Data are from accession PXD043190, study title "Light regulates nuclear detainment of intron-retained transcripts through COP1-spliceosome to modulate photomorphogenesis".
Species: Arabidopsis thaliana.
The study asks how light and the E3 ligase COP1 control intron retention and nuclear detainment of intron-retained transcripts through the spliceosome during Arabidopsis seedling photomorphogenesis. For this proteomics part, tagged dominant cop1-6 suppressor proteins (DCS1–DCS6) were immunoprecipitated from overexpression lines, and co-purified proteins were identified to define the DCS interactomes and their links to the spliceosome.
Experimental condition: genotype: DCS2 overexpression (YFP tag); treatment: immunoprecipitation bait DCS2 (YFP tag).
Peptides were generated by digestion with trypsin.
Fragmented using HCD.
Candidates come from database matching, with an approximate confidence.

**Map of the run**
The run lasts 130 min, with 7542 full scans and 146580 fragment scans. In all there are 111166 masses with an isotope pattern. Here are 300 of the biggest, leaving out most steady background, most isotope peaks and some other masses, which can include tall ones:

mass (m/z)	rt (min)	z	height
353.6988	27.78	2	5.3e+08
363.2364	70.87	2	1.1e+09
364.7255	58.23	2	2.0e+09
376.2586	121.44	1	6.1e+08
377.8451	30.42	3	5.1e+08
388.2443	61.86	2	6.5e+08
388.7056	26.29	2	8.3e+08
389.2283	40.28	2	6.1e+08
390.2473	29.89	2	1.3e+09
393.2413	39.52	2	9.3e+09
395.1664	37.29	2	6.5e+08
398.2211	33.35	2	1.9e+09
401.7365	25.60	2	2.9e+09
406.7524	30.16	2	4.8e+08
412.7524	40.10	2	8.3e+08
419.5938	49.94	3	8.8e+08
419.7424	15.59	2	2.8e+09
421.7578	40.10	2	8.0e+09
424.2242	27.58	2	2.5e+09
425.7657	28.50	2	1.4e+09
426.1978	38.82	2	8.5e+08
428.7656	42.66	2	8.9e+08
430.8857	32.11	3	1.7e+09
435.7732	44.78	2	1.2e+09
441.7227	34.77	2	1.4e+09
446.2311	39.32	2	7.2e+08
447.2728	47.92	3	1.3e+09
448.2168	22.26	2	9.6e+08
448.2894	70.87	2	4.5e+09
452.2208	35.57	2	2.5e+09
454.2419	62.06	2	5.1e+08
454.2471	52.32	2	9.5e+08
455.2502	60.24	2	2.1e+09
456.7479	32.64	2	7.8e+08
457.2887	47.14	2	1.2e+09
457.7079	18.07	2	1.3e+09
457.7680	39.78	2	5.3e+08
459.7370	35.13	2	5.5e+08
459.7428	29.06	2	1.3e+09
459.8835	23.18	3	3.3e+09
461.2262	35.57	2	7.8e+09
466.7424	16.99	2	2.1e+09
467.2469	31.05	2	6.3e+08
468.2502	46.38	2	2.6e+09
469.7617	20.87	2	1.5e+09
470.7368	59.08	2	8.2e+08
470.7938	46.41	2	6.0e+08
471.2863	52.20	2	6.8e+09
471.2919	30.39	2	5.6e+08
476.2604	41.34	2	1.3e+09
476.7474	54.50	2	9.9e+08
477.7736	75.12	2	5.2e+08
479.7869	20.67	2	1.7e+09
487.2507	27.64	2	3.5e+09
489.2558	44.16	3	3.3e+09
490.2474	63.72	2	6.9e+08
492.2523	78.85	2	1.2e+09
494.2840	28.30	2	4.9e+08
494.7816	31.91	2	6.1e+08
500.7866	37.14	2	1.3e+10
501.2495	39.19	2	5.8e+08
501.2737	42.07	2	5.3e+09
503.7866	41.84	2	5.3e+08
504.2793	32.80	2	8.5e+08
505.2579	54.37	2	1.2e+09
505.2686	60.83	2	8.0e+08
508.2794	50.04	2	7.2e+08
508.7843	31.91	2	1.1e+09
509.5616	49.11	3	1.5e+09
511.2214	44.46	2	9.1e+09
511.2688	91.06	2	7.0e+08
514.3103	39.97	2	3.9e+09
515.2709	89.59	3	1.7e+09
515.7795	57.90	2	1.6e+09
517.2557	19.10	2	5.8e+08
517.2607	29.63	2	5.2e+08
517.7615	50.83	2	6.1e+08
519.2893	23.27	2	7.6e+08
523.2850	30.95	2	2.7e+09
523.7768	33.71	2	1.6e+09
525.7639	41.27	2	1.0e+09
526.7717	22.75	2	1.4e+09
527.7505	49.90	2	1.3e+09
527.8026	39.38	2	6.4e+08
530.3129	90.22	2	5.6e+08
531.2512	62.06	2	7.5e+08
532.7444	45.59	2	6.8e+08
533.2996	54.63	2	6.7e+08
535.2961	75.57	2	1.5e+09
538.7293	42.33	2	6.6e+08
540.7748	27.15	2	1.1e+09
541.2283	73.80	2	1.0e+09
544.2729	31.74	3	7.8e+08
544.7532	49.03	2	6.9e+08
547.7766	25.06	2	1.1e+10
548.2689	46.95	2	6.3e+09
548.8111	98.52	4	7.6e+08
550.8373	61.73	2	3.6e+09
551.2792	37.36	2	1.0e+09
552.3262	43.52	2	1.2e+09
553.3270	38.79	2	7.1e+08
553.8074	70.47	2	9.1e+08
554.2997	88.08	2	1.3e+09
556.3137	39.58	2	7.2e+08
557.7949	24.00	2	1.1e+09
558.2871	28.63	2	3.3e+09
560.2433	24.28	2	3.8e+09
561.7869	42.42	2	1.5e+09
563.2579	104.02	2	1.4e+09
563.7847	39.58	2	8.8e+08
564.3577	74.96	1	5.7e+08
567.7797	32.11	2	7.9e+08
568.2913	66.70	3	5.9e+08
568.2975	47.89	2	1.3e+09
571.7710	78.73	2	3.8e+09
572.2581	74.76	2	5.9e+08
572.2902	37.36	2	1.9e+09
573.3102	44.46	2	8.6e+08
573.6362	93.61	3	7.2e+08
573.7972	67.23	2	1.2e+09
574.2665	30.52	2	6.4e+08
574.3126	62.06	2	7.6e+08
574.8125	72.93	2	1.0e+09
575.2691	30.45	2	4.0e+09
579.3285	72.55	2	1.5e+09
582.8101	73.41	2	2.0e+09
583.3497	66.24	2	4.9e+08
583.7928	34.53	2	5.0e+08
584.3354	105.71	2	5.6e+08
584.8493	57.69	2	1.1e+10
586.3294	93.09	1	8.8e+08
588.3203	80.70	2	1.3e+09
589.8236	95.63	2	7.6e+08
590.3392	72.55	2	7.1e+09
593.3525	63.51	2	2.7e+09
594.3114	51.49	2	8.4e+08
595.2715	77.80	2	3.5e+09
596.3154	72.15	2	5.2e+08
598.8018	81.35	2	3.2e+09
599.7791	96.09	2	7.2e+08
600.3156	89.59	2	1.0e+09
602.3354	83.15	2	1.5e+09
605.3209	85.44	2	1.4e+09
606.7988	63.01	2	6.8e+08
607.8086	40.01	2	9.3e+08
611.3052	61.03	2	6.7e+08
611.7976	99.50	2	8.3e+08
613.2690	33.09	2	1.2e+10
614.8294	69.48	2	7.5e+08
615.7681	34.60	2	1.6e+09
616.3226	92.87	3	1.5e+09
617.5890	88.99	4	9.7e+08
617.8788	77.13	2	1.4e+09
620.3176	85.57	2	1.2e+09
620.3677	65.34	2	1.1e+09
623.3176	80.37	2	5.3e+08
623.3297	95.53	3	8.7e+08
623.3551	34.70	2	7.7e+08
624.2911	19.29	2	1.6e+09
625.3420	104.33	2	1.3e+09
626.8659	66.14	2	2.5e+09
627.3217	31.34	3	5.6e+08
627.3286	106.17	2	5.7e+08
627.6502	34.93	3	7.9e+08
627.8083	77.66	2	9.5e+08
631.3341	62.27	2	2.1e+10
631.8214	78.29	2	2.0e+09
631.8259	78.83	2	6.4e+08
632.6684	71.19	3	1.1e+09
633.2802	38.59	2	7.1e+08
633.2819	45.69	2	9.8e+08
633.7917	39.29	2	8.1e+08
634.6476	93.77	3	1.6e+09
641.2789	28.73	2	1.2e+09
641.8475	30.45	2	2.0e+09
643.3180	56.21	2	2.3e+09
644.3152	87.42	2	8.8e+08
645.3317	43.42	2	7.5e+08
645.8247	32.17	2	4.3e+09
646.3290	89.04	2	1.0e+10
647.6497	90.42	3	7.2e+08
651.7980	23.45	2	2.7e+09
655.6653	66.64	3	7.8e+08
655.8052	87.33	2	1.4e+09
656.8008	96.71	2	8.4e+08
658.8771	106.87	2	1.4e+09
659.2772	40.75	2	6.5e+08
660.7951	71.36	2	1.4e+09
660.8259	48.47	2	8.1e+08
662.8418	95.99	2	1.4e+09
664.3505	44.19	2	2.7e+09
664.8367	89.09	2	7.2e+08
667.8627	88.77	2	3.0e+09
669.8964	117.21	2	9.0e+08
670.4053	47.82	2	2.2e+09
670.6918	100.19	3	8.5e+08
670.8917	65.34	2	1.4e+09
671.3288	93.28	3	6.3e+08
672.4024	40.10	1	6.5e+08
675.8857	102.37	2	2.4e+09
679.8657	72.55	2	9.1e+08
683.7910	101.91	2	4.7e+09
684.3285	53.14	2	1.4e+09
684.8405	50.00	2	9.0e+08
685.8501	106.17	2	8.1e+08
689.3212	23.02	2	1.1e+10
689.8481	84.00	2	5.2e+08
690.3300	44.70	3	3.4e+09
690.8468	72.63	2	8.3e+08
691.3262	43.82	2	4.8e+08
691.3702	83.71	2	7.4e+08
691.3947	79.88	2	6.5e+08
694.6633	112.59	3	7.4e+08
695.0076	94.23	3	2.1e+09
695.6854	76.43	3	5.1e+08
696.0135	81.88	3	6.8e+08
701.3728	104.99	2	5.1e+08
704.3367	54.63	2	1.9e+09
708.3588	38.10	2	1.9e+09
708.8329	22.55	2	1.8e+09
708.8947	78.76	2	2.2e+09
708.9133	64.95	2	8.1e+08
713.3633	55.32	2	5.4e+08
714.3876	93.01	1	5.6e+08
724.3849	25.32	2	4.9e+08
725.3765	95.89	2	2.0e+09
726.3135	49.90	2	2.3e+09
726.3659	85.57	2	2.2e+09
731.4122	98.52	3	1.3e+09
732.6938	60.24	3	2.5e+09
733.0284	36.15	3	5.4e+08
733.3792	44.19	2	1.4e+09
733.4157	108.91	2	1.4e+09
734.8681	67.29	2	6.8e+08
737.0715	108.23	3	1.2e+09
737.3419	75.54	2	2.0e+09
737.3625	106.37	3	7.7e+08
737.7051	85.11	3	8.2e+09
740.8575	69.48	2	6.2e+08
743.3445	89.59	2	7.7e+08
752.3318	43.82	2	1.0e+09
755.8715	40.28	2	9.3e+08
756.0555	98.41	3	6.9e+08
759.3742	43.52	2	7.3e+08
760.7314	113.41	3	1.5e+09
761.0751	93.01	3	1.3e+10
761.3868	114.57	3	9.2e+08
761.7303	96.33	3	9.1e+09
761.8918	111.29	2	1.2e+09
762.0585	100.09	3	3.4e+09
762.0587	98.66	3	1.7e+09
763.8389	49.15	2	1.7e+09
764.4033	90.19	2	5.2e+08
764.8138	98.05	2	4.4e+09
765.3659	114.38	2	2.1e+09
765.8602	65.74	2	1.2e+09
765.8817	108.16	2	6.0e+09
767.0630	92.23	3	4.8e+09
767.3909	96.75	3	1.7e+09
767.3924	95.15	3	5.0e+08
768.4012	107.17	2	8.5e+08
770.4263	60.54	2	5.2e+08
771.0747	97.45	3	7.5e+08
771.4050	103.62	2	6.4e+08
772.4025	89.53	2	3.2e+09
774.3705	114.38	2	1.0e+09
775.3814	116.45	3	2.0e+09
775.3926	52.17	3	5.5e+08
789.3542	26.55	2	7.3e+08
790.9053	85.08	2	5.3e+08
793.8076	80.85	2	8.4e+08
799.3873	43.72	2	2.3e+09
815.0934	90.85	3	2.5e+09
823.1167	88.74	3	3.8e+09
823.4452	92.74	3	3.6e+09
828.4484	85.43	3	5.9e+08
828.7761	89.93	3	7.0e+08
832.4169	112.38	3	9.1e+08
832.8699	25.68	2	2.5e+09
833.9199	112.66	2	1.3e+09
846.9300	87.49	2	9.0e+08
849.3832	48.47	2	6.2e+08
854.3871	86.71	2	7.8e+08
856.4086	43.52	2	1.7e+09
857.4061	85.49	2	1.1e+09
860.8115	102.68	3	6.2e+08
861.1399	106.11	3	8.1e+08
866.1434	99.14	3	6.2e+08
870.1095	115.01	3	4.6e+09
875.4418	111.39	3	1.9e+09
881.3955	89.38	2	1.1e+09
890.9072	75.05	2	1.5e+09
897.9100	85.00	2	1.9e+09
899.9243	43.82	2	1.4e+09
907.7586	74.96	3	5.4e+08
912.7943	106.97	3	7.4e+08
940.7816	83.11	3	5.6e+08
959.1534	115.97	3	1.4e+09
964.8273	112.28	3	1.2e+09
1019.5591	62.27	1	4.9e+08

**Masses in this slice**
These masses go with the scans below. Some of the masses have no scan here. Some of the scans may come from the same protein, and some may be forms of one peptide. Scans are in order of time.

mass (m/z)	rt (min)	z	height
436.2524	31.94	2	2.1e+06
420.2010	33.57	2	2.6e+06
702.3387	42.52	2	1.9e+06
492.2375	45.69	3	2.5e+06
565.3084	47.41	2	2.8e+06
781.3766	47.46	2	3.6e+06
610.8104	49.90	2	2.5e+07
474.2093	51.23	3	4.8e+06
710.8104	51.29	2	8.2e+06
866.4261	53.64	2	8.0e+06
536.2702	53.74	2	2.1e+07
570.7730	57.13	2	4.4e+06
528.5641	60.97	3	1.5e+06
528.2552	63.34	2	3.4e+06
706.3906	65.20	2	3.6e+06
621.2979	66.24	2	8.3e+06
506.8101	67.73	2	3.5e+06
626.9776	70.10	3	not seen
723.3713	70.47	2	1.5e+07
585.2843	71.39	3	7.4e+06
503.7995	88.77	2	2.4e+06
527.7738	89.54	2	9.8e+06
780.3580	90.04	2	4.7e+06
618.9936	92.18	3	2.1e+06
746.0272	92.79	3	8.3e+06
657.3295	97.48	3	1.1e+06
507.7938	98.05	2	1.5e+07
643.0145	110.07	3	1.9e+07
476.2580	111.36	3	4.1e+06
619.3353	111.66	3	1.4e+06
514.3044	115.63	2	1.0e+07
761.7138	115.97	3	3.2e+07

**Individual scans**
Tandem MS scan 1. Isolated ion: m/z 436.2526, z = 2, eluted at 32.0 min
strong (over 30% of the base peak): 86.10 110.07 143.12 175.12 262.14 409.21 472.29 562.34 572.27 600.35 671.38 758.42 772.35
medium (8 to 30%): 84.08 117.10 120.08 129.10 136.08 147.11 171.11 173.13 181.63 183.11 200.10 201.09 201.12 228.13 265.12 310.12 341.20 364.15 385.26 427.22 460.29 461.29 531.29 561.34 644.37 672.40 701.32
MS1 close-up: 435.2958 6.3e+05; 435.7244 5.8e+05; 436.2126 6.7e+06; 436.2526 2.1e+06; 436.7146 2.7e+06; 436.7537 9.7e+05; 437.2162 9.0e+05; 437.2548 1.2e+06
Fragment matches: 175.12: y1, 385.26: y3, 472.29: y4, 600.35: y5, 671.38: y6, 758.42: y7, 201.12: b2, 228.13: y4-NH3²⁺, 183.11: b2-H2O, 173.13: a2, 86.10: Imm-L/I
Candidates, best first: {"LSAQSPLR": 0.99}
Protein: ZFYVE26-like TPR repeats domain-containing protein (C24_LOCUS8816, A0A5S9X165)
Further peaks fit a co-eluting peptide: VAEYFDK (2+), giving 147.11: y1, 171.11: b2, 262.14: y2, 409.21: y3, 572.27: y4, 701.32: y5, 772.35: y6

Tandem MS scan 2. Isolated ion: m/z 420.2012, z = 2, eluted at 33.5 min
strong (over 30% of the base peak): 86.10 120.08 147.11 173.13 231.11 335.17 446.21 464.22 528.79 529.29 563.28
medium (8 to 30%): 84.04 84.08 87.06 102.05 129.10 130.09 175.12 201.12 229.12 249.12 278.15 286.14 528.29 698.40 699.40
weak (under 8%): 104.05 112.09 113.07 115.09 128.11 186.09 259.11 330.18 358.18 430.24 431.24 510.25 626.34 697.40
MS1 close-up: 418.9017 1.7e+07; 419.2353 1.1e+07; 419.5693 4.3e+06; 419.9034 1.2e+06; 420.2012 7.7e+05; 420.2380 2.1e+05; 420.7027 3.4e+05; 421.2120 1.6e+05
Fragment matches: 147.11: y1, 278.15: y2, 335.17: y3, 464.22: y4, 563.28: y5, 129.10: y1-H2O, 130.09: y1-NH3, 446.21: y4-H2O, 259.11: b2-H2O, 102.05: a1, 249.12: a2, 286.14: internal-VEG, 84.04: Imm-E-H2O, 84.08: Imm-K-NH3, 104.05: Imm-M, 120.08: Imm-F
Candidates, best first: {"EFVEGMK": 0.99}
Protein: ATP-citrate synthase beta chain protein 1 (ACLB-1, Q9C522) (or a close relative)

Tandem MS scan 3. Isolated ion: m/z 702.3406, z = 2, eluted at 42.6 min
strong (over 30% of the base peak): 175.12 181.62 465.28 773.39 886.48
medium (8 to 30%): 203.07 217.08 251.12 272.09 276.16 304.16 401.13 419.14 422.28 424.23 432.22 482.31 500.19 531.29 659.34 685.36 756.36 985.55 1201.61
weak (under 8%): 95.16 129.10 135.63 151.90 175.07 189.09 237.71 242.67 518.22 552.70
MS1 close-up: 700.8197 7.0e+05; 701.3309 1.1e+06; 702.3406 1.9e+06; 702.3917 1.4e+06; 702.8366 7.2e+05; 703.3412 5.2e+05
Fragment matches: 175.12: y1, 304.16: y2, 432.22: y3, 531.29: y4, 659.34: y5, 773.39: y6, 886.48: y7, 985.55: y8, 1201.61: y10, 203.07: b2, 419.14: b4, 518.22: b5, 756.36: y6-NH3, 272.09: b3-H2O, 401.13: b4-H2O, 500.19: b5-H2O, 175.07: a2, 189.09: internal-SE-CO, 217.08: internal-SE
Candidates, best first: {"SDSEVLNQVQER": 0.99}
Protein: DEAD-box ATP-dependent RNA helicase 56 (RH56, Q9LFN6) (or a close relative)

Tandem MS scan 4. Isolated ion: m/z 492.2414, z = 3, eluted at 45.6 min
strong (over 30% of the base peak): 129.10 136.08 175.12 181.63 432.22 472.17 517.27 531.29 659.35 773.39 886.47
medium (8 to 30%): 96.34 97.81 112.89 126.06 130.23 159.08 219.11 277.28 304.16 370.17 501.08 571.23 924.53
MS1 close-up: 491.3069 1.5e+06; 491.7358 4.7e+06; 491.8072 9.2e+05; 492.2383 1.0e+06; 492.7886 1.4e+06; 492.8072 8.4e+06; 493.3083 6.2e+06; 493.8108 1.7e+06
Relative to scan 3, this peptide measures about 71.04 Da heavier. Recurring here: that scan's y1, y2, y3, y4, y5, y6 and y7.
Fragment matches: 175.12: y1, 304.16: y2, 432.22: y3, 531.29: y4, 659.35: y5, 773.39: y6, 886.47: y7, 159.08: b2, 472.17: b5-H2O, 571.23: b6-H2O
Candidates, best first: {"ASDSEVLNQVQER": 0.99}
Protein: DEAD-box ATP-dependent RNA helicase 56 (RH56, Q9LFN6) (or a close relative)

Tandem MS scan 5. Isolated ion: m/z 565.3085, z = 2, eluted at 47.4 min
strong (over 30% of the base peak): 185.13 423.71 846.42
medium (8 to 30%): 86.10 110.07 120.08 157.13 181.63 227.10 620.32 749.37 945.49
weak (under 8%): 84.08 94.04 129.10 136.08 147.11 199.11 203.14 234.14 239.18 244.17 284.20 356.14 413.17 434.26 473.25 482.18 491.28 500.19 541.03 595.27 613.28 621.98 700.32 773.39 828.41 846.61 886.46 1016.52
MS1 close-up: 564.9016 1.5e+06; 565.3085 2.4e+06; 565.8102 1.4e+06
Fragment matches: 147.11: y1, 234.14: y2, 434.26: y4, 491.28: y5, 620.32: y6, 749.37: y7, 846.42: y8, 423.71: y8²⁺, 945.49: y9, 473.25: y9²⁺, 1016.52: y10, 185.13: b2, 284.20: b3, 129.10: y1-H2O, 828.41: y8-H2O, 157.13: a2, 199.11: internal-PE-CO, 227.10: internal-PE, 356.14: internal-PEE, 413.17: internal-PEEG, 500.19: internal-PEEGS, 613.28: internal-PEEGSI, 84.08: Imm-K-NH3, 86.10: Imm-L/I
Candidates, best first: {"LAVPEEGSISK": 0.99}
Protein: Phenylalanine--tRNA ligase alpha subunit, cytoplasmic (At4g39280, Q9T034)

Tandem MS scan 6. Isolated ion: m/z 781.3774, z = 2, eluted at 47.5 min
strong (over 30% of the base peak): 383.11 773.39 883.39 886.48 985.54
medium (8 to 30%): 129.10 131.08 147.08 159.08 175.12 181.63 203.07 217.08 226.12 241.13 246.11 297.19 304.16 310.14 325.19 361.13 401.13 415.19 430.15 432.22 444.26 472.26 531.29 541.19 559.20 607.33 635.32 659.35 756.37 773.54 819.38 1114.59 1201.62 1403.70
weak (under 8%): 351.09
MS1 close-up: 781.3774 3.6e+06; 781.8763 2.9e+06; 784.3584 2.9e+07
Compared with scan 4, this peptide measures about 87.04 Da heavier. The peaks in common include that scan's y1, y2, y3, y4, y5, y6 and y7. Moved by the same mass: scan 4's b2 to 246.11 (b3 here).
Fragment matches: 175.12: y1, 304.16: y2, 432.22: y3, 531.29: y4, 659.35: y5, 773.39: y6, 886.48: y7, 985.54: y8, 1114.59: y9, 1201.62: y10, 159.08: b2, 246.11: b3, 361.13: b4, 415.19: y3-NH3, 756.37: y6-NH3, 430.15: b5-H2O, 559.20: b6-H2O, 131.08: a2, 203.07: internal-SD, 217.08: internal-SE
Candidates, best first: {"SASDSEVLNQVQER": 0.99}
Protein: DEAD-box ATP-dependent RNA helicase 56 (RH56, Q9LFN6) (or a close relative)

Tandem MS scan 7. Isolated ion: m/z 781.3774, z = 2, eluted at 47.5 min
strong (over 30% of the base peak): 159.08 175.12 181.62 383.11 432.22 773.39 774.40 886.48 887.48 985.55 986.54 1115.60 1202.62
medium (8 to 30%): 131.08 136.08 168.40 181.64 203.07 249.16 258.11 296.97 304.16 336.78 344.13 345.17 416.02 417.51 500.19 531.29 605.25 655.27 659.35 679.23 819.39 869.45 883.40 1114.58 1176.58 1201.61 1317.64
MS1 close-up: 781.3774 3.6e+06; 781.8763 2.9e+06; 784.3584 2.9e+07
Same precursor as scan 6 and at about the same time. Recurring here: scan 6's y3, y4, y5, y6, y7, y8, y9 and y10.
Fragment matches: 175.12: y1, 304.16: y2, 432.22: y3, 531.29: y4, 659.35: y5, 773.39: y6, 886.48: y7, 985.55: y8, 1114.58: y9, 1201.61: y10, 159.08: b2, 869.45: y7-NH3, 131.08: a2
Candidates, best first: {"SASDSEVLNQVQER": 0.99}
Protein: DEAD-box ATP-dependent RNA helicase 56 (RH56, Q9LFN6) (or a close relative)

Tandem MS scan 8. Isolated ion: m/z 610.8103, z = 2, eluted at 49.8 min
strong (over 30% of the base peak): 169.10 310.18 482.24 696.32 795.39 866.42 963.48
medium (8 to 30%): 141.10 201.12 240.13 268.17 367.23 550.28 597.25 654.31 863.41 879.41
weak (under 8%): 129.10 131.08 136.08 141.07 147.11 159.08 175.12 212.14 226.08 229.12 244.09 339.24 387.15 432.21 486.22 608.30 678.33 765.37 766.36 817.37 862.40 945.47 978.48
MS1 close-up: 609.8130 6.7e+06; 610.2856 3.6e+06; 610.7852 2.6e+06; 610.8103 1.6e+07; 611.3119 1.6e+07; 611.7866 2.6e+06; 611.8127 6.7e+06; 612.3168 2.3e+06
Fragment matches: 147.11: y1, 310.18: y2, 597.25: y5, 696.32: y6, 795.39: y7, 866.42: y8, 963.48: y9, 482.24: y9²⁺, 159.08: b2, 129.10: y1-H2O, 945.47: y9-H2O, 141.07: b2-H2O, 240.13: b3-H2O, 131.08: a2, 141.10: internal-PA-CO, 169.10: internal-PA, 201.12: internal-TV, 268.17: internal-VPA, 367.23: internal-VPAV, 387.15: internal-VDGD, 136.08: Imm-Y
Candidates, best first: {"GTVPAVVDGDYK": 0.99}
Protein: Glutathione S-transferase F9 (GSTF9, O80852)

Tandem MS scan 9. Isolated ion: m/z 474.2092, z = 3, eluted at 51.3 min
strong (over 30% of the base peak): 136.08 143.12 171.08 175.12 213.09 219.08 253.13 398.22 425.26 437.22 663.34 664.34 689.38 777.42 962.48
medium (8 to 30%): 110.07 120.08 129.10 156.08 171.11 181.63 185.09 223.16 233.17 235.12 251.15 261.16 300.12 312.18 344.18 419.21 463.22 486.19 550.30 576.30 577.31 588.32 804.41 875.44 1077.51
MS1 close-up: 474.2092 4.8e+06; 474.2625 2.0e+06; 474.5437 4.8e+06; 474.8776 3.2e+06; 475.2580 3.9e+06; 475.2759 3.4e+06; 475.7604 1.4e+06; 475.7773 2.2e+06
Fragment matches: 175.12: y1, 312.18: y2, 425.26: y3, 588.32: y4, 689.38: y5, 804.41: y6, 875.44: y7, 962.48: y8, 1077.51: y9, 219.08: a2, 300.12: internal-PDS, 486.19: internal-PDSAD, 110.07: Imm-H, 136.08: Imm-Y
Candidates, best first: {"DMPDSADTYLHR": 0.99}
Protein: DEAD-box ATP-dependent RNA helicase 56 (RH56, Q9LFN6) (or a close relative)

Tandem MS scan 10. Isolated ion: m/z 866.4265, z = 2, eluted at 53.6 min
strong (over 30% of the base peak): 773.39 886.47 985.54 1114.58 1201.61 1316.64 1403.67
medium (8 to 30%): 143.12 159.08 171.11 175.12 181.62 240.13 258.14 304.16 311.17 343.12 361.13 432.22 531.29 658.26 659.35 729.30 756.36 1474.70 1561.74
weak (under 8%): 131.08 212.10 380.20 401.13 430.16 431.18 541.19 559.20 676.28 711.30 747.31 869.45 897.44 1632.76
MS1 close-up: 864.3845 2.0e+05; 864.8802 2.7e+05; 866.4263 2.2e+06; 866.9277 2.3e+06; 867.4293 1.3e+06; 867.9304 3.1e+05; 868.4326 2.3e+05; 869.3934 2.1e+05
Against scan 6, this peptide measures about 170.10 Da heavier. The peaks in common include scan 6's y3, y4, y5, y6, y7, y8, y9 and y10.
Fragment matches: 175.12: y1, 304.16: y2, 432.22: y3, 531.29: y4, 659.35: y5, 773.39: y6, 886.47: y7, 985.54: y8, 1114.58: y9, 1201.61: y10, 1316.64: y11, 1403.67: y12, 1474.70: y13, 1561.74: y14, 1632.76: y15, 171.11: b2, 258.14: b3, 747.31: b8, 756.36: y6-NH3, 869.45: y7-NH3, 240.13: b3-H2O, 311.17: b4-H2O, 729.30: b8-H2O, 143.12: a2, 131.08: internal-AS-CO, 159.08: internal-AS, 361.13: internal-SASD, 431.18: internal-DSEV
Candidates, best first: {"VASASDSEVLNQVQER": 0.99}
Protein: DEAD-box ATP-dependent RNA helicase 56 (RH56, Q9LFN6) (or a close relative)

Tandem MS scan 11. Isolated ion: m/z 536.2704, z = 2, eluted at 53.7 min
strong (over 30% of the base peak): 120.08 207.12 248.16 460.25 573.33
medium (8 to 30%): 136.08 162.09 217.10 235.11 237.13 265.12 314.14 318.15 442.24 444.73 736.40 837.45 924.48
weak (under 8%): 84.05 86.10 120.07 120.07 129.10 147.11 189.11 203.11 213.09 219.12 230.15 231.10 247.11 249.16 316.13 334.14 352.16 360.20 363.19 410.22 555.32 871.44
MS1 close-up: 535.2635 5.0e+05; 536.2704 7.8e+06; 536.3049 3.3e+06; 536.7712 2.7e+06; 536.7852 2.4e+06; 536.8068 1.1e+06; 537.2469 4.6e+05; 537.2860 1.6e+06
Fragment matches: 147.11: y1, 248.16: y2, 363.19: y3, 460.25: y4, 573.33: y5, 736.40: y6, 837.45: y7, 924.48: y8, 235.11: b2, 129.10: y1-H2O, 230.15: y2-H2O, 442.24: y4-H2O, 555.32: y5-H2O, 410.22: y7-H2O²⁺, 217.10: b2-H2O, 318.15: b3-H2O, 207.12: a2, 213.09: internal-PD, 237.13: internal-TY-CO, 247.11: internal-TY-H2O, 265.12: internal-TY, 314.14: internal-PDT, 334.14: internal-STY-H2O, 352.16: internal-STY, 86.10: Imm-L/I, 120.08: Imm-F, 136.08: Imm-Y
Candidates, best first: {"FSTYLPDTK": 0.99}
Protein: DEAD-box ATP-dependent RNA helicase 56 (RH56, Q9LFN6)

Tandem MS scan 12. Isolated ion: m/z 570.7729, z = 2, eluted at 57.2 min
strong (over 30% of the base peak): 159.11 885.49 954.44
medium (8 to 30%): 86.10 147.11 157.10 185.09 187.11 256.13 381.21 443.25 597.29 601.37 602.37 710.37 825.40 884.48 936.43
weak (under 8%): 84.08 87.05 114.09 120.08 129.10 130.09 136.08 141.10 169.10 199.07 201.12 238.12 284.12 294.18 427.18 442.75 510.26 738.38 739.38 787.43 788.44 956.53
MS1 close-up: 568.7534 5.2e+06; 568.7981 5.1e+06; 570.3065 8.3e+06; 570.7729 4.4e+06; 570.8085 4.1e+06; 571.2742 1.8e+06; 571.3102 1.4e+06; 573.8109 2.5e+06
Fragment matches: 147.11: y1, 294.18: y2, 381.21: y3, 510.26: y4, 597.29: y5, 710.37: y6, 825.40: y7, 954.44: y8, 187.11: b2, 129.10: y1-H2O, 130.09: y1-NH3, 936.43: y8-H2O, 169.10: b2-H2O, 159.11: a2, 201.12: internal-LS, 84.08: Imm-K-NH3, 86.10: Imm-L/I, 120.08: Imm-F
Candidates, best first: {"SVEDLSESFK": 0.99}
Protein: 26S proteasome non-ATPase regulatory subunit 13 homolog A (RPN9A, Q8RWF0)

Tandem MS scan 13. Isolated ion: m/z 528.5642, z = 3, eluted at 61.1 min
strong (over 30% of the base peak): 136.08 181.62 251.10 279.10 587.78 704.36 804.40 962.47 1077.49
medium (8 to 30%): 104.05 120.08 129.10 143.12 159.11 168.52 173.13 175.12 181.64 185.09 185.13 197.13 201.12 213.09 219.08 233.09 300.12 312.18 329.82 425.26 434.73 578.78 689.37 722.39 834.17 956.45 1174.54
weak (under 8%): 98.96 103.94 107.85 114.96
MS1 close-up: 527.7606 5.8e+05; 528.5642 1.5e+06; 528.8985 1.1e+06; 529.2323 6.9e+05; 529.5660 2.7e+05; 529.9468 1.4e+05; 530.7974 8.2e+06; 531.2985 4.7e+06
Relative to scan 9, this peptide measures about 163.07 Da heavier. Recurring here: that scan's y1, y2, y3, y5, y6, y8 and y9.
Fragment matches: 175.12: y1, 312.18: y2, 425.26: y3, 689.37: y5, 804.40: y6, 962.47: y8, 1077.49: y9, 1174.54: y10, 587.78: y10²⁺, 279.10: b2, 578.78: y10-H2O²⁺, 251.10: a2, 185.09: internal-PD-CO, 213.09: internal-PD, 300.12: internal-PDS, 104.05: Imm-M, 136.08: Imm-Y
Candidates, best first: {"YDMPDSADTYLHR": 0.99}
Protein: DEAD-box ATP-dependent RNA helicase 56 (RH56, Q9LFN6) (or a close relative)

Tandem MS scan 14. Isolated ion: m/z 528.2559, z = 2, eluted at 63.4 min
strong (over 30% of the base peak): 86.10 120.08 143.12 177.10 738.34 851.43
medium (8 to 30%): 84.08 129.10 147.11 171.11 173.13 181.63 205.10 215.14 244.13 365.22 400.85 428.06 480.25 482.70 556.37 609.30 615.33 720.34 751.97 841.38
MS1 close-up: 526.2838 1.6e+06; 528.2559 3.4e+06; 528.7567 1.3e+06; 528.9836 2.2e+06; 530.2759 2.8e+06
Fragment matches: 147.11: y1, 365.22: y3, 480.25: y4, 609.30: y5, 738.34: y6, 851.43: y7, 205.10: b2, 129.10: y1-H2O, 177.10: a2, 84.08: Imm-K-NH3, 86.10: Imm-L/I, 120.08: Imm-F
Candidates, best first: {"GFIEEDFAK": 0.99}
Protein: Serine hydroxymethyltransferase 2, mitochondrial (SHM2, Q94C74)

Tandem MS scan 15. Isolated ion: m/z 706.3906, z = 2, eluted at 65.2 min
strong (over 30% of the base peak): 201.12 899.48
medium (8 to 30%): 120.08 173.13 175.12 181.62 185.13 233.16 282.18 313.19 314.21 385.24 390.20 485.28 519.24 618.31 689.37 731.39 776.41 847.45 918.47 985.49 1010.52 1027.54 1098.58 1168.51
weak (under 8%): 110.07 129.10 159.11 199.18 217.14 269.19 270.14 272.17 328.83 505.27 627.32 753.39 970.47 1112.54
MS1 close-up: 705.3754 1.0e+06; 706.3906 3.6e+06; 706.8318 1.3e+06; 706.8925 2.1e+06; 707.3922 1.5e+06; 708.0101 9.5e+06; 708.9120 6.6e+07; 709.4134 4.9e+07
Fragment matches: 390.20: y3, 519.24: y4, 618.31: y5, 731.39: y6, 899.48: y8, 1027.54: y9, 1098.58: y10, 201.12: b2, 314.21: b3, 385.24: b4, 129.10: y1-H2O, 1010.52: y9-NH3, 505.27: y9-H2O²⁺, 173.13: a2, 185.13: internal-IA, 282.18: internal-PAL, 313.19: internal-IAQ
Candidates, best first: {"SLIAQPALVENEK": 0.99}
Protein: 26S proteasome non-ATPase regulatory subunit 13 homolog A (RPN9A, Q8RWF0)

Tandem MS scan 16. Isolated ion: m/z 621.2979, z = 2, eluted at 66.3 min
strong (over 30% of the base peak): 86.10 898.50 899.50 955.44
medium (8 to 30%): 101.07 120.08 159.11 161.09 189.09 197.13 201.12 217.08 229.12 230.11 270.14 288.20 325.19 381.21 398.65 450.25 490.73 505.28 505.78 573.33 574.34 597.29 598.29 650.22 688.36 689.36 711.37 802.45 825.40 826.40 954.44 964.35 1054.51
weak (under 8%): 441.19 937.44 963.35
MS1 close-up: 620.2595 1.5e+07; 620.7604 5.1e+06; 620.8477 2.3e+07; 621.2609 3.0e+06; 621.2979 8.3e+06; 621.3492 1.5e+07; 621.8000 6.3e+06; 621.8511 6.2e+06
Against scan 12, this peptide measures about 101.05 Da heavier. Recurring here: that scan's y3, y5, y7 and y8.
Fragment matches: 381.21: y3, 597.29: y5, 825.40: y7, 954.44: y8, 189.09: b2, 270.14: b3-H2O, 161.09: a2, 86.10: Imm-L/I, 120.08: Imm-F
Candidates, best first: {"TSVEDLSESFK": 0.90}
Protein: 26S proteasome non-ATPase regulatory subunit 13 homolog A (RPN9A, Q8RWF0)

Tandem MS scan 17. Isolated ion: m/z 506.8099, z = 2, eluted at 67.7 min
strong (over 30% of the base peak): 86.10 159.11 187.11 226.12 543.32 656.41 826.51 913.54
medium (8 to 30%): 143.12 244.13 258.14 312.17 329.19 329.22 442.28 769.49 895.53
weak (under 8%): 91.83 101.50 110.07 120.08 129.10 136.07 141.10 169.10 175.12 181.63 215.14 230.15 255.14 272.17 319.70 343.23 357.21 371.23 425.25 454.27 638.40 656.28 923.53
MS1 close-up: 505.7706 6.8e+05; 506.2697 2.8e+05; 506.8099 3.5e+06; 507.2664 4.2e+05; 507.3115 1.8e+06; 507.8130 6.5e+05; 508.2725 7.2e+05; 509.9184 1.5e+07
Fragment matches: 175.12: y1, 272.17: y2, 329.19: y3, 442.28: y4, 543.32: y5, 656.41: y6, 769.49: y7, 826.51: y8, 913.54: y9, 187.11: b2, 244.13: b3, 357.21: b4, 255.14: y2-NH3, 312.17: y3-NH3, 425.25: y4-NH3, 638.40: y6-H2O, 319.70: y6-H2O²⁺, 895.53: y9-H2O, 169.10: b2-H2O, 226.12: b3-H2O, 159.11: a2, 215.14: internal-LT, 258.14: internal-SGL, 371.23: internal-SGLL, 86.10: Imm-L/I
Candidates, best first: {"VSGLLTIGPR": 0.99}
Protein: ATP-citrate synthase beta chain protein 1 (ACLB-1, Q9C522) (or a close relative)

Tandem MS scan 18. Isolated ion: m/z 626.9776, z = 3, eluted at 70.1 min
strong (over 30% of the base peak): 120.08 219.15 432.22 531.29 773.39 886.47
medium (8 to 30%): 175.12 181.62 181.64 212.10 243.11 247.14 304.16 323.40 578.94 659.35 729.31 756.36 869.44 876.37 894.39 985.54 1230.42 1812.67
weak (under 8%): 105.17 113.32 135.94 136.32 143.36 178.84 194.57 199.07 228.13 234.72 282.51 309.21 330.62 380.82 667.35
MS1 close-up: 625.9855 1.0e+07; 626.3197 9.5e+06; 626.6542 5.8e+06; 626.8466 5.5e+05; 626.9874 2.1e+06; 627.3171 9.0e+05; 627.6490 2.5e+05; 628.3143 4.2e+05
Against scan 10, this peptide measures about 147.07 Da heavier. Shared peaks include scan 10's y1, y2, y3, y4, y5, y6, y7 and y8. Moved by the same mass: that scan's b8 to 894.39 (b9 here).
Fragment matches: 175.12: y1, 304.16: y2, 432.22: y3, 531.29: y4, 659.35: y5, 773.39: y6, 886.47: y7, 985.54: y8, 247.14: b2, 894.39: b9, 756.36: y6-NH3, 869.44: y7-NH3, 876.37: b9-H2O, 219.15: a2, 228.13: internal-LN, 243.11: internal-NQ, 120.08: Imm-F
Candidates, best first: {"FVASASDSEVLNQVQER": 0.99}
Protein: DEAD-box ATP-dependent RNA helicase 56 (RH56, Q9LFN6) (or a close relative)

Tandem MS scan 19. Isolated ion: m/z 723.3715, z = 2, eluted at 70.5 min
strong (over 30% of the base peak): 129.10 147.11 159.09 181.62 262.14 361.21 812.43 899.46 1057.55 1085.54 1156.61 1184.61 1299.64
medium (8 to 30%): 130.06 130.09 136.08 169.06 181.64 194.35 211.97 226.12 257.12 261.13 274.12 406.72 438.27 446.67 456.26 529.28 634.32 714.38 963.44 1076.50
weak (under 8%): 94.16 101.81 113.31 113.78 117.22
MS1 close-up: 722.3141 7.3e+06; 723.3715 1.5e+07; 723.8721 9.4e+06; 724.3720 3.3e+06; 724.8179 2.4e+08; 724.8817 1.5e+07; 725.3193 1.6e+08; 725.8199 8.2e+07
Fragment matches: 147.11: y1, 262.14: y2, 361.21: y3, 634.32: y5, 456.26: b4, 812.43: b7, 406.72: b7²⁺, 899.46: b8, 1085.54: b9, 1184.61: b10, 1299.64: b11, 129.10: y1-H2O, 130.09: y1-NH3, 529.28: y4-H2O, 1057.55: a9, 1156.61: a10, 274.12: internal-SW, 159.09: Imm-W
Candidates, best first: {"ALRDQLDSWVDK": 0.99}
Protein: 26S proteasome non-ATPase regulatory subunit 13 homolog A (RPN9A, Q8RWF0)

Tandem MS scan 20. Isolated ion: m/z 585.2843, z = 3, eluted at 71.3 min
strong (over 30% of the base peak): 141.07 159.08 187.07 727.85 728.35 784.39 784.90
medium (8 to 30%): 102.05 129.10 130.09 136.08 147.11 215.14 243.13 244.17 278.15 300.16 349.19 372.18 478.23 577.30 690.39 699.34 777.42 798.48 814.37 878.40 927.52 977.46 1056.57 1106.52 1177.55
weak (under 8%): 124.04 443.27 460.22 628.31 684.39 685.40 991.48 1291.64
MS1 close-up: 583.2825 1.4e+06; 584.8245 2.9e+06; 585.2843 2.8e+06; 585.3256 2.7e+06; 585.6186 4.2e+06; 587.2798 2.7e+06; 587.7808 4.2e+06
Fragment matches: 147.11: y1, 278.15: y2, 349.19: y3, 478.23: y4, 577.30: y5, 690.39: y6, 777.42: y7, 699.34: y12²⁺, 727.85: y13²⁺, 784.39: y14²⁺, 187.07: b2, 300.16: b3, 814.37: b8, 1177.55: b11, 129.10: y1-H2O, 130.09: y1-NH3, 460.22: y4-H2O, 159.08: a2, 215.14: internal-EL-CO, 243.13: internal-EL, 102.05: Imm-E, 136.08: Imm-Y, 728.35: y13²⁺ iso1, 784.90: y14²⁺ iso1
Candidates, best first: {"GELGGRDEYSLVEAMK": 0.99}
Protein: ATP-citrate synthase beta chain protein 1 (ACLB-1, Q9C522)

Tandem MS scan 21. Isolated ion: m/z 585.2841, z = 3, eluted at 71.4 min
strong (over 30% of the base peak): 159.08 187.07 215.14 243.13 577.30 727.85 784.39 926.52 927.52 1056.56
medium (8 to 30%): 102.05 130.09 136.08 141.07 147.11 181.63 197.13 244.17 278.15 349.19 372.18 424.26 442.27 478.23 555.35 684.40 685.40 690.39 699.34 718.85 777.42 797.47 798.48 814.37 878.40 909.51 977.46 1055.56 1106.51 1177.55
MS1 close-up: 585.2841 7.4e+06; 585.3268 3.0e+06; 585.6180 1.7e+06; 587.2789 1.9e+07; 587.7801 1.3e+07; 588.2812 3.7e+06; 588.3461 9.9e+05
Same precursor as scan 20 and at about the same time. Recurring here: that scan's y3, y4, y5, y6, y7, y12²⁺, y13²⁺ and y14²⁺.
Fragment matches: 147.11: y1, 278.15: y2, 349.19: y3, 478.23: y4, 577.30: y5, 690.39: y6, 777.42: y7, 699.34: y12²⁺, 727.85: y13²⁺, 784.39: y14²⁺, 187.07: b2, 814.37: b8, 1177.55: b11, 130.09: y1-NH3, 718.85: y13-H2O²⁺, 159.08: a2, 215.14: internal-EL-CO, 243.13: internal-EL, 102.05: Imm-E, 136.08: Imm-Y
Candidates, best first: {"GELGGRDEYSLVEAMK": 0.99}
Protein: ATP-citrate synthase beta chain protein 1 (ACLB-1, Q9C522)

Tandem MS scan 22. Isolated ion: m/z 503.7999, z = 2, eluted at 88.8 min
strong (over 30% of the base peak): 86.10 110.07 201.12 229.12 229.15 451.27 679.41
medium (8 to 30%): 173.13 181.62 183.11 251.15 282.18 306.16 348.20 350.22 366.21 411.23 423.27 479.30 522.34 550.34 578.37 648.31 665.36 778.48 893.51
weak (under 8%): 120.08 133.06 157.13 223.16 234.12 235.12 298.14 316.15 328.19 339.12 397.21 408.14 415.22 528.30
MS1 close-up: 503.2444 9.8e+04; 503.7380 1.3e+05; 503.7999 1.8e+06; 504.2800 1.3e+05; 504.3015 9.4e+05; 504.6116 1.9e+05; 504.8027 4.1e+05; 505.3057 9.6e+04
Fragment matches: 229.15: y2, 366.21: y3, 479.30: y4, 578.37: y5, 679.41: y6, 778.48: y7, 893.51: y8, 229.12: b2, 328.19: b3, 528.30: b5, 348.20: y3-H2O, 411.23: b4-H2O, 201.12: a2, 223.16: internal-LH-CO, 235.12: internal-HP, 251.15: internal-LH, 298.14: internal-DVT-H2O, 316.15: internal-DVT, 350.22: internal-VLH, 415.22: internal-DVTV, 451.27: internal-TVLH, 86.10: Imm-L/I, 110.07: Imm-H
Candidates, best first: {"LDVTVLHPL": 0.99}
Protein: protein-synthesizing GTPase (At1g04170, A0A384KBB6)

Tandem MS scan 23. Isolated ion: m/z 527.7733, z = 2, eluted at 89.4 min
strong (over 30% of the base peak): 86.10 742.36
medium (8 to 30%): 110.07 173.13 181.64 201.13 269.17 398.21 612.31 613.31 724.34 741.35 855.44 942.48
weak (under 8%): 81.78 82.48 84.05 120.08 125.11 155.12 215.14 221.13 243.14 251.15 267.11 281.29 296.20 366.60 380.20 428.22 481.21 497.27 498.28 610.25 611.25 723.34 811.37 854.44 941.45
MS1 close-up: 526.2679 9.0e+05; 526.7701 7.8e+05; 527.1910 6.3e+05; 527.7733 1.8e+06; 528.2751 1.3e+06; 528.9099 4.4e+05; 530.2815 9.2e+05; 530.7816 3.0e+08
Fragment matches: 269.17: y2, 398.21: y3, 497.27: y4, 612.31: y5, 741.35: y6, 854.44: y7, 201.13: b2, 251.15: y2-H2O, 380.20: y3-H2O, 723.34: y6-H2O, 296.20: b3-H2O, 173.13: a2, 215.14: internal-IE-CO, 243.14: internal-IE, 267.11: internal-EH, 84.05: Imm-E-H2O, 86.10: Imm-L/I, 110.07: Imm-H
Candidates, best first: {"LSIEDVEHL": 0.99}
Protein: 26S proteasome non-ATPase regulatory subunit 13 homolog A (RPN9A, Q8RWF0) (or a close relative)

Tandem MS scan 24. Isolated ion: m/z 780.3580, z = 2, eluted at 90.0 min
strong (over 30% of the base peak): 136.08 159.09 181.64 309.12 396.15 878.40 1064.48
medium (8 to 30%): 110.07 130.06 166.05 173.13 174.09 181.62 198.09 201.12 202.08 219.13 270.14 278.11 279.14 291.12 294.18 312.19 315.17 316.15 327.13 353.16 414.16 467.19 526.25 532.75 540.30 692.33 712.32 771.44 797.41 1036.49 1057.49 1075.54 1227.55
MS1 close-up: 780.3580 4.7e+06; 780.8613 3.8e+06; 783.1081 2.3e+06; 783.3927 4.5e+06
Fragment matches: 219.13: y2, 353.16: b3, 692.33: b6, 878.40: b8, 1064.48: b9, 532.75: b9²⁺, 1227.55: b10, 201.12: y2-H2O, 315.17: y3-H2O, 316.15: y3-NH3, 198.09: b2-H2O, 174.09: internal-NS-CO, 202.08: internal-NS, 278.11: internal-YN, 526.25: internal-PELGE, 110.07: Imm-H, 136.08: Imm-Y, 159.09: Imm-W
Candidates, best first: {"NTHPELGEWYNSL": 0.99}
Protein: 26S proteasome non-ATPase regulatory subunit 13 homolog A (RPN9A, Q8RWF0)

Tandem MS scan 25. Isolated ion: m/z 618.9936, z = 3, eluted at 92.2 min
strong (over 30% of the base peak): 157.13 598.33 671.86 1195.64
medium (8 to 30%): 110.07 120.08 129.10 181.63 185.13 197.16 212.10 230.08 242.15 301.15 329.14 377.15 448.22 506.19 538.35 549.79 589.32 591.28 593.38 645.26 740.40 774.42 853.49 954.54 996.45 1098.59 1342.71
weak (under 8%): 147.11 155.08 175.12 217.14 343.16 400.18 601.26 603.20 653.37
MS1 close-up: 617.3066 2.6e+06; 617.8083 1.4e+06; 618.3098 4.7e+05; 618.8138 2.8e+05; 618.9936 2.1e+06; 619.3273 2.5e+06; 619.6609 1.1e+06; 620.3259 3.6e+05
Fragment matches: 175.12: y1, 538.35: y4, 653.37: y5, 740.40: y6, 853.49: y7, 954.54: y8, 1098.59: y10, 549.79: y10²⁺, 1195.64: y11, 598.33: y11²⁺, 1342.71: y12, 671.86: y12²⁺, 185.13: b2, 242.15: b3, 589.32: y11-H2O²⁺, 157.13: a2, 155.08: internal-PG, 230.08: internal-GGD, 329.14: internal-GGDV, 343.16: internal-IGGD, 110.07: Imm-H, 120.08: Imm-F
Candidates, best first: {"AIGGDVFPGSTLSDHILR": 0.99}
Protein: ATP-citrate synthase beta chain protein 1 (ACLB-1, Q9C522) (or a close relative)

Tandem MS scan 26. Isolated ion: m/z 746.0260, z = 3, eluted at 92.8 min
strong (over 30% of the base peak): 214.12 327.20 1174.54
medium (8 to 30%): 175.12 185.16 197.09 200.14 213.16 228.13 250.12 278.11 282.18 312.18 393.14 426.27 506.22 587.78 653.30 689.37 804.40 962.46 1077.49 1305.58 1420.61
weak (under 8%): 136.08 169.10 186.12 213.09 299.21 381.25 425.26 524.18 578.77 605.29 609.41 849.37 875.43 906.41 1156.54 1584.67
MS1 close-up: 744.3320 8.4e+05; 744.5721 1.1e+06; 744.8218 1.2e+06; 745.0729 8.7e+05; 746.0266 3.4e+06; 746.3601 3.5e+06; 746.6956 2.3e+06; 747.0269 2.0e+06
Against scan 13, the neutral mass is about 652.39 Da heavier. Shared peaks include that scan's y2, y3, y5, y6, y8, y9, y10 and y10²⁺.
Fragment matches: 175.12: y1, 312.18: y2, 425.26: y3, 689.37: y5, 804.40: y6, 875.43: y7, 962.46: y8, 1077.49: y9, 1174.54: y10, 587.78: y10²⁺, 1305.58: y11, 653.30: y11²⁺, 1420.61: y12, 849.37: y14²⁺, 214.12: b2, 327.20: b3, 426.27: b4, 1156.54: y10-H2O, 578.77: y10-H2O²⁺, 197.09: b2-NH3, 186.12: a2, 299.21: a3, 185.16: internal-IV-CO, 200.14: internal-NI-CO, 213.09: internal-PD, 213.16: internal-IV, 228.13: internal-NI, 250.12: internal-NY-CO, 278.11: internal-NY, 393.14: internal-NYD, 506.22: internal-INYD, 524.18: internal-NYDM, 136.08: Imm-Y
Candidates, best first: {"VNIVINYDMPDSADTYLHR": 0.99}
Protein: DEAD-box ATP-dependent RNA helicase 56 (RH56, Q9LFN6) (or a close relative)

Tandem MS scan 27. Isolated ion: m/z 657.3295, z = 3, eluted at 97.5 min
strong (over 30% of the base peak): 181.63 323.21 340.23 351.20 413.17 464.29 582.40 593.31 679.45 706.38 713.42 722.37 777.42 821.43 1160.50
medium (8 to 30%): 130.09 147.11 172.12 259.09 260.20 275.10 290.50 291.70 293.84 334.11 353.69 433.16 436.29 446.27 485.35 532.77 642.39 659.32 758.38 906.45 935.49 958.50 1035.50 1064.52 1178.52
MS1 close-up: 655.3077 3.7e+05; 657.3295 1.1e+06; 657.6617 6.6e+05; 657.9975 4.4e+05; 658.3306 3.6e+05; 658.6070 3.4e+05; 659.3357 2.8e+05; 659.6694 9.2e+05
Fragment matches: 147.11: y1, 260.20: y2, 446.27: y4, 706.38: y6, 353.69: y6²⁺, 777.42: y7, 906.45: y8, 1035.50: y9, 351.20: b4, 464.29: b5, 722.37: b7, 821.43: b8, 935.49: b9, 1064.52: b10, 130.09: y1-NH3, 642.39: y6-CH4SO, 713.42: y7-CH4SO, 323.21: a4, 436.29: a5, 259.09: internal-EE, 334.11: internal-M[Oxidation]DA
Candidates, best first: {"PGPVIEEVNEEALM[Oxidation]DAIK": 0.99}
Protein: Nascent polypeptide-associated complex subunit alpha-like protein 4 (At4g10480, Q9SZY1)

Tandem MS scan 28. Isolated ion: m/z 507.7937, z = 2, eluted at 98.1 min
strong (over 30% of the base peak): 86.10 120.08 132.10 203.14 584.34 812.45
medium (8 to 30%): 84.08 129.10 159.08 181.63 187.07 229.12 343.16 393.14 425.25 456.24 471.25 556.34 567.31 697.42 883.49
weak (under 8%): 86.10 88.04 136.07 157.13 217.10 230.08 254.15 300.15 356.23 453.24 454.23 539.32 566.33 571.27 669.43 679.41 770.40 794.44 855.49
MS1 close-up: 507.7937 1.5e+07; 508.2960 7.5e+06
Fragment matches: 132.10: y1, 203.14: y2, 356.23: b3, 471.25: b4, 584.34: b5, 697.42: b6, 812.45: b7, 883.49: b8, 300.15: y3-H2O, 453.24: b4-H2O, 454.23: b4-NH3, 566.33: b5-H2O, 567.31: b5-NH3, 679.41: b6-H2O, 794.44: b7-H2O, 556.34: a5, 669.43: a6, 855.49: a8, 159.08: internal-DA-CO, 187.07: internal-DA, 229.12: internal-DL, 230.08: internal-ND, 343.16: internal-LND, 456.24: internal-LNDL, 84.08: Imm-K-NH3, 86.10: Imm-L/I, 88.04: Imm-D
Candidates, best first: {"KLNDLLDAL": 0.99}
Protein: DEAD-box ATP-dependent RNA helicase 56 (RH56, Q9LFN6) (or a close relative)

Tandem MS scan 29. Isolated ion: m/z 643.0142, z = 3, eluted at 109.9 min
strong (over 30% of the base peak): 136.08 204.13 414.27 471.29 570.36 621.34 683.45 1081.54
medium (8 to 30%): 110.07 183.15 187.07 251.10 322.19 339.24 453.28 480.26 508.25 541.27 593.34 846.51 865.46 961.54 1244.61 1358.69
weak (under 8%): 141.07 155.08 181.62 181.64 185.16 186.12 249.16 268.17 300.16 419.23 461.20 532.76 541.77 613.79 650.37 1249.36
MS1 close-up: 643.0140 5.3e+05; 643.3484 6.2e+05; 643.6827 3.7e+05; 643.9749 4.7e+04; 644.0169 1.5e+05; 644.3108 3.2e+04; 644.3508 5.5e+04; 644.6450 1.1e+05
Fragment matches: 204.13: y2, 414.27: y4, 471.29: y5, 570.36: y6, 683.45: y7, 846.51: y8, 961.54: y9, 187.07: b2, 300.16: b3, 508.25: b5, 621.34: b6, 865.46: b8, 1081.54: b10, 541.27: b10²⁺, 1244.61: b11, 186.12: y2-H2O, 613.79: b11-H2O²⁺, 480.26: a5, 593.34: a6, 155.08: internal-GP, 268.17: internal-GPI, 322.19: internal-LAH, 110.07: Imm-H, 136.08: Imm-Y
Candidates, best first: {"ADLAHLPFTDYLVGPIGK": 0.99}
Protein: Glutathione S-transferase F9 (GSTF9, O80852)

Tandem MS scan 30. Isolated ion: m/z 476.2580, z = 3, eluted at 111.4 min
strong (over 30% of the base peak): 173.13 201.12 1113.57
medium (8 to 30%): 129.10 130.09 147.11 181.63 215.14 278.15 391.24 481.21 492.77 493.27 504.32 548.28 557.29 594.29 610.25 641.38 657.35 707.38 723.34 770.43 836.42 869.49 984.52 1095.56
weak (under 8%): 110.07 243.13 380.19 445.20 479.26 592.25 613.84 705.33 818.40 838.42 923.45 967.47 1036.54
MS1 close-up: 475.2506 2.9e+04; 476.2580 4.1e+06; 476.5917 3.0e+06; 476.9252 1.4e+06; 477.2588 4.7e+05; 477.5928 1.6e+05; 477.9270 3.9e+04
Compared with scan 23, this peptide measures about 372.22 Da heavier. Recurring here: scan 23's b2. Shifted by that mass: scan 23's y2 to 641.38 (y5 here), y3 to 770.43 (y6 here), y4 to 869.49 (y7 here), y5 to 984.52 (y8 here), y6 to 1113.57 (y9 here).
Fragment matches: 147.11: y1, 278.15: y2, 391.24: y3, 504.32: y4, 641.38: y5, 770.43: y6, 869.49: y7, 984.52: y8, 492.77: y8²⁺, 1113.57: y9, 557.29: y9²⁺, 613.84: y10²⁺, 201.12: b2, 657.35: b6, 923.45: b8, 1036.54: b9, 129.10: y1-H2O, 130.09: y1-NH3, 1095.56: y9-H2O, 548.28: y9-H2O²⁺, 173.13: a2, 215.14: internal-IE-CO, 243.13: internal-IE, 380.19: internal-EHL, 445.20: internal-SIED, 479.26: internal-VEHL, 481.21: internal-DVEH, 110.07: Imm-H
Candidates, best first: {"LSIEDVEHLLMK": 0.99}
Protein: 26S proteasome non-ATPase regulatory subunit 13 homolog A (RPN9A, Q8RWF0) (or a close relative)

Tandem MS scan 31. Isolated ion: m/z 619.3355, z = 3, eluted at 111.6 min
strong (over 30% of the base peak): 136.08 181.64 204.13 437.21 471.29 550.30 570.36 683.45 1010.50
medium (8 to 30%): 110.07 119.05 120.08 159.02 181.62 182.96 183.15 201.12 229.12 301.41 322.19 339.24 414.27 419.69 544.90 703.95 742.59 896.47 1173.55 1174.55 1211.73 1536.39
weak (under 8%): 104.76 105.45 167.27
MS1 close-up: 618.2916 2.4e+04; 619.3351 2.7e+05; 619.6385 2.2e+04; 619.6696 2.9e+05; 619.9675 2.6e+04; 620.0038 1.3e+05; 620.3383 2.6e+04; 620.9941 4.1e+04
Relative to scan 29, the neutral mass is about 71.04 Da lighter. The peaks in common include that scan's y2, y4, y5, y6 and y7. Shifted by that mass: that scan's b3 to 229.12 (b2 here), b5 to 437.21 (b4 here), b6 to 550.30 (b5 here), b10 to 1010.50 (b9 here), b11 to 1173.55 (b10 here).
Fragment matches: 204.13: y2, 414.27: y4, 471.29: y5, 570.36: y6, 683.45: y7, 229.12: b2, 437.21: b4, 550.30: b5, 1010.50: b9, 1173.55: b10, 201.12: a2, 322.19: internal-LAH, 110.07: Imm-H, 120.08: Imm-F, 136.08: Imm-Y, 1174.55: b10 iso1
Candidates, best first: {"DLAHLPFTDYLVGPIGK": 0.99}
Protein: Glutathione S-transferase F9 (GSTF9, O80852)

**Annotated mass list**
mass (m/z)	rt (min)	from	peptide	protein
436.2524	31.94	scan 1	LSAQSPLR	ZFYVE26-like TPR repeats domain-containing protein (A0A5S9X165)
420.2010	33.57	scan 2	EFVEGMK	ACLB-1 (or a close relative)
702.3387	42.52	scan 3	SDSEVLNQVQER	RH56 (or a close relative)
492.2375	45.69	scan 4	ASDSEVLNQVQER	RH56 (or a close relative)
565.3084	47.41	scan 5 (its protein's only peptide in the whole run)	LAVPEEGSISK	At4g39280 (rests on one peptide)
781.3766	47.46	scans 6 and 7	SASDSEVLNQVQER	RH56 (or a close relative)
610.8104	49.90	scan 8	GTVPAVVDGDYK	GSTF9
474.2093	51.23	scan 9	DMPDSADTYLHR	RH56 (or a close relative)
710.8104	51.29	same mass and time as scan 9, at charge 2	DMPDSADTYLHR	RH56 (or a close relative)
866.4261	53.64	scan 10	VASASDSEVLNQVQER	RH56 (or a close relative)
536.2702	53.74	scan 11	FSTYLPDTK	RH56
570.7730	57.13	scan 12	SVEDLSESFK	RPN9A
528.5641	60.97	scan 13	YDMPDSADTYLHR	RH56 (or a close relative)
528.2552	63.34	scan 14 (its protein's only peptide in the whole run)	GFIEEDFAK	SHM2 (rests on one peptide)
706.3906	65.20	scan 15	SLIAQPALVENEK	RPN9A
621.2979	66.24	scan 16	TSVEDLSESFK	RPN9A
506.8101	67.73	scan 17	VSGLLTIGPR	ACLB-1 (or a close relative)
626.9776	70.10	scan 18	FVASASDSEVLNQVQER	RH56 (or a close relative)
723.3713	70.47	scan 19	ALRDQLDSWVDK	RPN9A
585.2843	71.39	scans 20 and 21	GELGGRDEYSLVEAMK	ACLB-1
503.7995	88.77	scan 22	LDVTVLHPL	protein-synthesizing GTPase (A0A384KBB6)
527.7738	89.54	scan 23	LSIEDVEHL	RPN9A (or a close relative)
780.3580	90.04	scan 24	NTHPELGEWYNSL	RPN9A
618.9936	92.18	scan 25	AIGGDVFPGSTLSDHILR	ACLB-1 (or a close relative)
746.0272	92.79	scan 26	VNIVINYDMPDSADTYLHR	RH56 (or a close relative)
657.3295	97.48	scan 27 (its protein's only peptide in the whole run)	PGPVIEEVNEEALM[Oxidation]DAIK	At4g10480 (rests on one peptide)
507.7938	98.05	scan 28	KLNDLLDAL	RH56 (or a close relative)
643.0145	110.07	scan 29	ADLAHLPFTDYLVGPIGK	GSTF9
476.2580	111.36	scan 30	LSIEDVEHLLMK	RPN9A (or a close relative)
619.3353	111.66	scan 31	DLAHLPFTDYLVGPIGK	GSTF9
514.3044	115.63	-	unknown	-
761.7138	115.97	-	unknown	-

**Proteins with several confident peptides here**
- Scans 2, 17, 20, 21 and 25: 4 peptides of ATP-citrate synthase beta chain protein 1 (ACLB-1, Q9C522). These scans cover residues 199-216, 230-245, 438-447 and 471-477 of its 608 residues. 3 of the peptides could also come from a close relative.
- Scans 3, 4, 6, 7, 9, 10, 11, 13, 18, 26 and 28: 10 peptides of DEAD-box ATP-dependent RNA helicase 56 (RH56, Q9LFN6). These scans cover residues 137-145, 278-286, 357-375 and 391-407 of its 427 residues. 9 of the peptides could also come from a close relative.
- Scans 8, 29 and 31: 3 peptides of Glutathione S-transferase F9 (GSTF9, O80852). These scans cover residues 51-62 and 164-181 of its 215 residues.
- Scans 12, 15, 16, 19, 23, 24 and 30: 7 peptides of 26S proteasome non-ATPase regulatory subunit 13 homolog A (RPN9A, Q8RWF0). These scans cover residues 12-24, 188-198, 263-275, 311-322 and 357-368 of its 386 residues. 2 of the peptides could also come from a close relative.